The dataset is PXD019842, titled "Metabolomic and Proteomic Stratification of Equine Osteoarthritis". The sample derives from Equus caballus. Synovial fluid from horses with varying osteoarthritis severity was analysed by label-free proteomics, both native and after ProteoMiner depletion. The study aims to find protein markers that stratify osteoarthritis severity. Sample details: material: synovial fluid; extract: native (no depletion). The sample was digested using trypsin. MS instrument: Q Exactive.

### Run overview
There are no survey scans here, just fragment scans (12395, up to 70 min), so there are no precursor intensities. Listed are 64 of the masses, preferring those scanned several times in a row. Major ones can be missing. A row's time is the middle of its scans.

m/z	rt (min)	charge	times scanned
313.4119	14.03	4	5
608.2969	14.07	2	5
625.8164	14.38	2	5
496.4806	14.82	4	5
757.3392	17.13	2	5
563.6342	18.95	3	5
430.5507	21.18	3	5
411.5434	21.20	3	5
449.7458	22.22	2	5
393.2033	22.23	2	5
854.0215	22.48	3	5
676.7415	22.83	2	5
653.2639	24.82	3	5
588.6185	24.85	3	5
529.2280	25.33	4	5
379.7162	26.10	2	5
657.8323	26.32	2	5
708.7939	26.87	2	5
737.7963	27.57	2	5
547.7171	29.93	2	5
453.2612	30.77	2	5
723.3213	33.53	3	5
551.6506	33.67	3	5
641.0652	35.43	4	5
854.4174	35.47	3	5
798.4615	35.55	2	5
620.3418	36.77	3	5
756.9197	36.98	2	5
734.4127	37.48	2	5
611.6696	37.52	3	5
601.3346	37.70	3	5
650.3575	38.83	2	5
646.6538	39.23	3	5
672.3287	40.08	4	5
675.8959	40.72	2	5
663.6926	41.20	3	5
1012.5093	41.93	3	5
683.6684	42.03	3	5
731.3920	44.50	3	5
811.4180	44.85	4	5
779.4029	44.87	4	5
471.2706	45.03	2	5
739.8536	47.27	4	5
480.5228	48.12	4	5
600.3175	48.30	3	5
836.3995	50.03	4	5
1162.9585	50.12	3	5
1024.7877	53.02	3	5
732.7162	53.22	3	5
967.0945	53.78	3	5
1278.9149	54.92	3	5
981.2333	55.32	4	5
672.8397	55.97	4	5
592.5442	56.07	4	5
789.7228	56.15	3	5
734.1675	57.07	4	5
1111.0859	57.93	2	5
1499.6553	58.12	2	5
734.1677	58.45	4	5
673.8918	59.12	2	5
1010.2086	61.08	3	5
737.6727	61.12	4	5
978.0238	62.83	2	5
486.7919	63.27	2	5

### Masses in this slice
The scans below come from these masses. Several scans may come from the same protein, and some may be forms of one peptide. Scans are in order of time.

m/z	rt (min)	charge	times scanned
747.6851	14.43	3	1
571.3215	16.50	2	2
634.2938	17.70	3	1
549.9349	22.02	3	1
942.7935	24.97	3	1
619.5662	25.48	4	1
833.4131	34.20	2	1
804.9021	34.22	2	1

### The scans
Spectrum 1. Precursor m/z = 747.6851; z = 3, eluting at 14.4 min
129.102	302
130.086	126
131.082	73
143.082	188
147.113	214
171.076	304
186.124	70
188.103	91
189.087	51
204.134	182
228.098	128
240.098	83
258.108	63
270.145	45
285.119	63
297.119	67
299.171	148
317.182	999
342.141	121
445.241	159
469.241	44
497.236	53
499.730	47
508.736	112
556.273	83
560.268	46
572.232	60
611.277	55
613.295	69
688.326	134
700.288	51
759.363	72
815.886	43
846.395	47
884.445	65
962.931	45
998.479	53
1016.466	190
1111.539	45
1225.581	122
Top hit: GGP[Oxidation]GGP[Oxidation]GVKGDKGEP[Oxidation]GSAGADGAP[Oxidation]GK
Probability correct: 70%
Fragment assignments: 317.182 -> y3 | 171.076 -> int. GP[Oxidation] | 129.102 -> y1-H2O | 147.113 -> y1 | 1016.466 -> y12 | 143.082 -> int. GP[Oxidation]-CO | 204.134 -> y2 | 445.241 -> y5 | 299.171 -> y3-H2O | 688.326 -> y8 | 228.098 -> b3 | 130.086 -> y1-NH3 | 1225.581 -> b14 | 342.141 -> b5 | 508.736 -> y12 2+ | 240.098 -> int. P[Oxidation]GS-H2O | 759.363 -> y9 | 186.124 -> y2-H2O | 613.295 -> b14 2+ | 258.108 -> int. P[Oxidation]GS | 285.119 -> b4 | 611.277 -> b8 | 998.479 -> y23-H2O 2+ | 497.236 -> int. P[Oxidation]GGP[Oxidation]GV | 499.730 -> y12-H2O 2+ | 846.395 -> y10 | 560.268 -> y6 | 270.145 -> int. P[Oxidation]GV | 962.931 -> b23 2+ | 815.886 -> y18 2+

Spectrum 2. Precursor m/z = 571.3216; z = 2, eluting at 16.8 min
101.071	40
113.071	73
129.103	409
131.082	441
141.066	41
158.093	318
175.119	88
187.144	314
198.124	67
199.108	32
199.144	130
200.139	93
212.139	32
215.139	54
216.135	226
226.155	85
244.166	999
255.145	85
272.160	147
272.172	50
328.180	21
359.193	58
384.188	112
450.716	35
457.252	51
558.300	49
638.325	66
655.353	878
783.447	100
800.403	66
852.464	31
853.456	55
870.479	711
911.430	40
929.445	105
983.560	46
Top hit: [Carbamidomethyl]-TISKPTGQPR
Probability correct: 85%
Fragment assignments: 244.166 -> a2 | 655.353 -> y6 | 131.082 -> a1 | 158.093 -> y1-NH3 | 216.135 -> int. SK | 272.160 -> b2 | 384.188 -> int. PTGQ | 783.447 -> y7 | 175.119 -> y1 | 255.145 -> y2-NH3 | 226.155 -> int. KP | 198.124 -> int. SK-H2O | 638.325 -> y6-NH3 | 359.193 -> b3 | 457.252 -> y4 | 272.172 -> y2 | 558.300 -> y5 | 983.560 -> y9 | 101.071 -> imm(Q) | 199.108 -> int. PT | 852.464 -> b8-H2O | 328.180 -> y6 2+

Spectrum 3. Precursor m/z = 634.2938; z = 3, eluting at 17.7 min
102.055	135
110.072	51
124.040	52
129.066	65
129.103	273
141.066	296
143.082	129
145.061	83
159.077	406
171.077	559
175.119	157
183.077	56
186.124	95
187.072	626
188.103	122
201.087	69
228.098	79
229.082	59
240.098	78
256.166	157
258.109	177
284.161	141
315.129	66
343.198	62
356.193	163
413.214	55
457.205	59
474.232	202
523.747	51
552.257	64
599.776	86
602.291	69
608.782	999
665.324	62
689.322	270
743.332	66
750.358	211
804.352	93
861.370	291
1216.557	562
Top hit: GEAGSP[Oxidation]GIP[Oxidation]GGKGDSGAP[Oxidation]GER
Probability correct: 75%
Fragment assignments: 608.782 -> y13 2+ | 187.072 -> b2 | 1216.557 -> y13 | 171.077 -> int. P[Oxidation]G | 159.077 -> a2 | 861.370 -> y9 | 689.322 -> y7 | 750.358 -> y16 2+ | 474.232 -> y4 | 258.109 -> b3 | 356.193 -> int. P[Oxidation]GGK | 175.119 -> y1 | 284.161 -> int. P[Oxidation]GI | 102.055 -> imm(E) | 143.082 -> int. P[Oxidation]G-CO | 186.124 -> int. GK | 804.352 -> y8 | 599.776 -> y13-H2O 2+ | 145.061 -> int. GS | 228.098 -> int. P[Oxidation]GG | 240.098 -> b3-H2O | 201.087 -> int. EA | 602.291 -> y6 | 315.129 -> b4 | 129.066 -> int. AG | 552.257 -> y12 2+ | 665.324 -> y14 2+ | 457.205 -> y4-NH3 | 183.077 -> int. EA-H2O | 413.214 -> int. P[Oxidation]GGKG | 523.747 -> y11 2+

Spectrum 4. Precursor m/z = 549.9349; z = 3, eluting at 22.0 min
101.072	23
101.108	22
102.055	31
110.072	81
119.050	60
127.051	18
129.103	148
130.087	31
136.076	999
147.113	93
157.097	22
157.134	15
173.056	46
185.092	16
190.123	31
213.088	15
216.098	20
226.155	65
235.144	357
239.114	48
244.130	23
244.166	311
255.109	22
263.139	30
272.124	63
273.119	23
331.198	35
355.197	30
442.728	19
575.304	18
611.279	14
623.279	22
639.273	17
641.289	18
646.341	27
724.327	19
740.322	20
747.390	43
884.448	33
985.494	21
Top hit: YVDGVETHTATTEPK
Probability correct: 99%
Fragment assignments: 136.076 -> imm(Y) | 235.144 -> a2 | 244.166 -> y2 | 129.103 -> y1-H2O | 147.113 -> y1 | 110.072 -> imm(H) | 226.155 -> y2-H2O | 272.124 -> int. VDG | 239.114 -> int. TH | 173.056 -> int. DG | 747.390 -> y7 | 884.448 -> y8 | 102.055 -> imm(E) | 130.087 -> y1-NH3 | 355.197 -> y3-H2O | 263.139 -> b2 | 646.341 -> y6 | 101.108 -> imm(K) | 157.097 -> int. GV | 985.494 -> y9 | 442.728 -> y8 2+ | 575.304 -> y5

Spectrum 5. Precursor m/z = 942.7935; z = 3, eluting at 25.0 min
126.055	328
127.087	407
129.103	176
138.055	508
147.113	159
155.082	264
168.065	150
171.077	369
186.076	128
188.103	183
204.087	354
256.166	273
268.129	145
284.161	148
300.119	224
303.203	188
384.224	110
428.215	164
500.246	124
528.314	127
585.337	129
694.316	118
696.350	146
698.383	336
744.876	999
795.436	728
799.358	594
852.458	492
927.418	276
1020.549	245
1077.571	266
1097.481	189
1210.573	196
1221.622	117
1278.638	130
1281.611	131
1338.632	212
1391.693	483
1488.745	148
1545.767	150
Top hit: GAP[Oxidation]GEKGEGGAP[Oxidation]GIAGPP[Oxidation]GGSGPAGPP[Oxidation]GPQGVK
Probability correct: 65%
Fragment assignments: 744.876 -> y17 2+ | 795.436 -> y8 | 799.358 -> b9 | 852.458 -> y9 | 1391.693 -> y16 | 127.087 -> int. GP-CO | 171.077 -> int. P[Oxidation]G | 698.383 -> y7 | 927.418 -> b11 | 1077.571 -> y12 | 155.082 -> int. GP | 1020.549 -> y11 | 300.119 -> int. P[Oxidation]GE | 1338.632 -> b16 | 1210.573 -> b14 | 1097.481 -> b13 | 303.203 -> y3 | 129.103 -> y1-H2O | 428.215 -> int. P[Oxidation]GEK | 147.113 -> y1 | 1545.767 -> y18 | 284.161 -> int. P[Oxidation]GI | 1488.745 -> y17 | 696.350 -> y16 2+ | 268.129 -> int. GPP[Oxidation] | 1281.611 -> b15 | 1278.638 -> y15 | 585.337 -> y6 | 528.314 -> y5 | 1221.622 -> y14

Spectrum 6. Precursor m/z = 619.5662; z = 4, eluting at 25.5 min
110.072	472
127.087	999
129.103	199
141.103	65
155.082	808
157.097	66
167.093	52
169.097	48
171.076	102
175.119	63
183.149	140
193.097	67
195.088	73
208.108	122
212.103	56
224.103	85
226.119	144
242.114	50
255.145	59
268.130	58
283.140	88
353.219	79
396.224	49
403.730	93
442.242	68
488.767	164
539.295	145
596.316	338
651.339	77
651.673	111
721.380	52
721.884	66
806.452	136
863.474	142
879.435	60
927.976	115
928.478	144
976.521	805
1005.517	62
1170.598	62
Top hit: GPAGPSGPP[Oxidation]GKDGTLGHP[Oxidation]GPIGPP[Oxidation]GPR
Probability correct: 65%
Fragment assignments: 127.087 -> a2 | 155.082 -> b2 | 976.521 -> y10 | 110.072 -> imm(H) | 596.316 -> y6 | 488.767 -> y10 2+ | 539.295 -> y5 | 928.478 -> y19 2+ 13C | 226.119 -> b3 | 863.474 -> y9 | 806.452 -> y8 | 208.108 -> b3-H2O | 927.976 -> y19 2+ | 651.673 -> y20 3+ 13C | 171.076 -> int. P[Oxidation]G | 403.730 -> y8 2+ | 283.140 -> b4 | 224.103 -> int. GPS-H2O | 651.339 -> y20 3+ | 195.088 -> int. GH | 442.242 -> y4 | 721.884 -> y15 2+ 13C | 141.103 -> int. PA-CO | 175.119 -> y1 | 1170.598 -> y12 | 255.145 -> y2-NH3 | 268.130 -> int. GPP[Oxidation] | 167.093 -> int. GH-CO | 721.380 -> y15 2+ | 242.114 -> int. GPS | 396.224 -> int. PP[Oxidation]GK | 169.097 -> int. PA

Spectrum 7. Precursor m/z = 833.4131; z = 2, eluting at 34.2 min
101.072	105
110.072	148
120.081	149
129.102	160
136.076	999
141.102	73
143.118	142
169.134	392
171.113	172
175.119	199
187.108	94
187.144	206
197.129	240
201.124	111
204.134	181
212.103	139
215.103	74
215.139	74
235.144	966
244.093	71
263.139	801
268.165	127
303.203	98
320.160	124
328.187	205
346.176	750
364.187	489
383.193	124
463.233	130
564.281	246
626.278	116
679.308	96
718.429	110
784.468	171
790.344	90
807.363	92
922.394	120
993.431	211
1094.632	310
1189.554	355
Top hit: no reliable match

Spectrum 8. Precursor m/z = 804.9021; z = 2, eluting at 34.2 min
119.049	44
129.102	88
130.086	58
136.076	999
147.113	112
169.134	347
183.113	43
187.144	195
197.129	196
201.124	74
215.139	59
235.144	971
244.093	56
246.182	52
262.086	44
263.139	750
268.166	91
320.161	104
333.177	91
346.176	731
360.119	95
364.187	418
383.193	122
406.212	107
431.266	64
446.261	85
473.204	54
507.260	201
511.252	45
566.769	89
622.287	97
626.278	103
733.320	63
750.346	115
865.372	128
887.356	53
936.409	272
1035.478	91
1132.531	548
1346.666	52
Top hit: YVTLPVADQDTC[Carbamidomethyl]VK
Probability correct: 99%
Fragment assignments: 136.076 -> imm(Y) | 235.144 -> a2 | 263.139 -> b2 | 346.176 -> b3-H2O | 1132.531 -> y10 | 364.187 -> b3 | 169.134 -> int. PV-CO | 936.409 -> y8 | 507.260 -> y4 | 197.129 -> int. PV | 187.144 -> int. TL-CO | 865.372 -> y7 | 383.193 -> int. PVAD | 750.346 -> y6 | 147.113 -> y1 | 406.212 -> y3 | 626.278 -> int. PVADQD | 622.287 -> y5 | 1035.478 -> y9 | 268.166 -> int. PVA | 566.769 -> y10 2+ | 129.102 -> y1-H2O | 201.124 -> int. VT | 733.320 -> y6-NH3 | 215.139 -> int. TL | 130.086 -> y1-NH3 | 244.093 -> int. DQ | 1346.666 -> y12 | 246.182 -> y2 | 511.252 -> int. PVADQ | 262.086 -> int. TC[Carbamidomethyl] | 183.113 -> int. VT-H2O

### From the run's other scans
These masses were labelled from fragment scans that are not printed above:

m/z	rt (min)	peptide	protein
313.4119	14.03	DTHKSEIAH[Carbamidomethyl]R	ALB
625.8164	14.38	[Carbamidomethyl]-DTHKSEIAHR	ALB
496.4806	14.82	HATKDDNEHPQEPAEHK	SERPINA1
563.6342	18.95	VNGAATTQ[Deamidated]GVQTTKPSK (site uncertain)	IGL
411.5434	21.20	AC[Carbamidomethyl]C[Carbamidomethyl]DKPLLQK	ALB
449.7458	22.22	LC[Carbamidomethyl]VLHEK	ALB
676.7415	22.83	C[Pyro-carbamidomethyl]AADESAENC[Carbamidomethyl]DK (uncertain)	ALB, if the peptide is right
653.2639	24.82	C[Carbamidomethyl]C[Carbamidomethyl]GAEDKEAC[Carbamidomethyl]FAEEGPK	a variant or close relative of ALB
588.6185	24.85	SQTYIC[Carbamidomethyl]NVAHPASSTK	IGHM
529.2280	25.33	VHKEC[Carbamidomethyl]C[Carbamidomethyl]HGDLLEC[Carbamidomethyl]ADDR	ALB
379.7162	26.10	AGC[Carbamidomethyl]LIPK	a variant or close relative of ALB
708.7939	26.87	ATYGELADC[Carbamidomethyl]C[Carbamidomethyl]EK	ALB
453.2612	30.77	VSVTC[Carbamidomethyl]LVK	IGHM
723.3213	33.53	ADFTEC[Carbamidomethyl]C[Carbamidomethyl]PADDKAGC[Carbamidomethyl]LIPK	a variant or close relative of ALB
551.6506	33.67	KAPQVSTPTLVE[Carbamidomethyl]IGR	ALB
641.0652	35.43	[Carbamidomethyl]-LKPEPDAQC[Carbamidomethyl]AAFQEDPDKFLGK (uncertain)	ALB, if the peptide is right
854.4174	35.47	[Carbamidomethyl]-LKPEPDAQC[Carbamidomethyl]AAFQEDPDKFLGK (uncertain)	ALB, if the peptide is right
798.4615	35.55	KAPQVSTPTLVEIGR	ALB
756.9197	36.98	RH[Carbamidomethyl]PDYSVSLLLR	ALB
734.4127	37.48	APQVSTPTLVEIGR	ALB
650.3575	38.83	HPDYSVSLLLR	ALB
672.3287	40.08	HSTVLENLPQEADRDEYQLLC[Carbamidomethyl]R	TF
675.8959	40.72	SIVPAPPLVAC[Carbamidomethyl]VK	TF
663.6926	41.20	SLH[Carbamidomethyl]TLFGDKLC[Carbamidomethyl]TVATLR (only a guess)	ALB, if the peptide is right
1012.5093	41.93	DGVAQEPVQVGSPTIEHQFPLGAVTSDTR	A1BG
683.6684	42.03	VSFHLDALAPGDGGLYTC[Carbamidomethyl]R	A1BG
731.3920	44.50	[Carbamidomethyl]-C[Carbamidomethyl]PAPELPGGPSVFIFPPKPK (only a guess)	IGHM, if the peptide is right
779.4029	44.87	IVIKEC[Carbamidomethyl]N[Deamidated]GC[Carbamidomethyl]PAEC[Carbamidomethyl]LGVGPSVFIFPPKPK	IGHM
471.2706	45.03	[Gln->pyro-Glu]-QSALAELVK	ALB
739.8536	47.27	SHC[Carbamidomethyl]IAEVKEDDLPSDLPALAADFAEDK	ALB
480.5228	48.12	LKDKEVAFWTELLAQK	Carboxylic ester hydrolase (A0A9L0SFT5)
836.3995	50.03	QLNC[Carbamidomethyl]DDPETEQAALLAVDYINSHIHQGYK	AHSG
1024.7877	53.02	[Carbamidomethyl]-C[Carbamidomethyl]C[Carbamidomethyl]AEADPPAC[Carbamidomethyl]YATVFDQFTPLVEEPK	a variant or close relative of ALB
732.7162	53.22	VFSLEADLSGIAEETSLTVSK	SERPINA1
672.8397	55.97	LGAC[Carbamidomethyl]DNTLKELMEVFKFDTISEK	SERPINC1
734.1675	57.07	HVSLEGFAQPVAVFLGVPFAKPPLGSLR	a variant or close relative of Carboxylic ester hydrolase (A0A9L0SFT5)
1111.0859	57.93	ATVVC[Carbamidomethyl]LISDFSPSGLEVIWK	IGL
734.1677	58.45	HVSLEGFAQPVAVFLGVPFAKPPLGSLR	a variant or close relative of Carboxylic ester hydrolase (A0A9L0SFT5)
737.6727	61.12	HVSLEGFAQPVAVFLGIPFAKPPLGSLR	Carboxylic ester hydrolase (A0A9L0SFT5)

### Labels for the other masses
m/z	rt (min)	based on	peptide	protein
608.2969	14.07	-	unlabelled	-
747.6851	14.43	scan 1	GGP[Oxidation]GGP[Oxidation]GVKGDKGEP[Oxidation]GSAGADGAP[Oxidation]GK (uncertain)	COL3A1, if the peptide is right
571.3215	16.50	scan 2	[Carbamidomethyl]-TISKPTGQPR	IGHM
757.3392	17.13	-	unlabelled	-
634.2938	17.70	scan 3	GEAGSP[Oxidation]GIP[Oxidation]GGKGDSGAP[Oxidation]GER (uncertain)	COL3A1, if the peptide is right
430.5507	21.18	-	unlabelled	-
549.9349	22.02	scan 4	YVDGVETHTATTEPK	IGHM
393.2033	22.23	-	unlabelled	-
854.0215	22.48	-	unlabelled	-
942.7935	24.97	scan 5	GAP[Oxidation]GEKGEGGAP[Oxidation]GIAGPP[Oxidation]GGSGPAGPP[Oxidation]GPQGVK (uncertain)	COL3A1, if the peptide is right
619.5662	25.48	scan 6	GPAGPSGPP[Oxidation]GKDGTLGHP[Oxidation]GPIGPP[Oxidation]GPR (uncertain)	COL3A1, if the peptide is right
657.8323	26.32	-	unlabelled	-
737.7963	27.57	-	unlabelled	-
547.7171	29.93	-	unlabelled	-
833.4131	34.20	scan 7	unlabelled	-
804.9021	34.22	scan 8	YVTLPVADQDTC[Carbamidomethyl]VK	Haptoglobin (F6XWM5)
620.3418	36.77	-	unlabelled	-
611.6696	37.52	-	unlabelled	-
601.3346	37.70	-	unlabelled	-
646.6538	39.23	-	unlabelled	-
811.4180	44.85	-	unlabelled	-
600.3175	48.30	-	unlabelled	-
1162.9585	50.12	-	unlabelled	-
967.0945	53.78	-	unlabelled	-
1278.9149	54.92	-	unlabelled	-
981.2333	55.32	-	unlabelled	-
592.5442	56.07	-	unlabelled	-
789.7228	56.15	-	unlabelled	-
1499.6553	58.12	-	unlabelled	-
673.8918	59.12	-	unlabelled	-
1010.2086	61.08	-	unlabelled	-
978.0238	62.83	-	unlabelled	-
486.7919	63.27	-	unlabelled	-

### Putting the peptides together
- Scans 2 and 4: 2 peptides of Immunoglobulin heavy constant mu (IGHM, A0A5F5PLA4). These scans cover residues 285-299 and 342-351 of its 525 residues.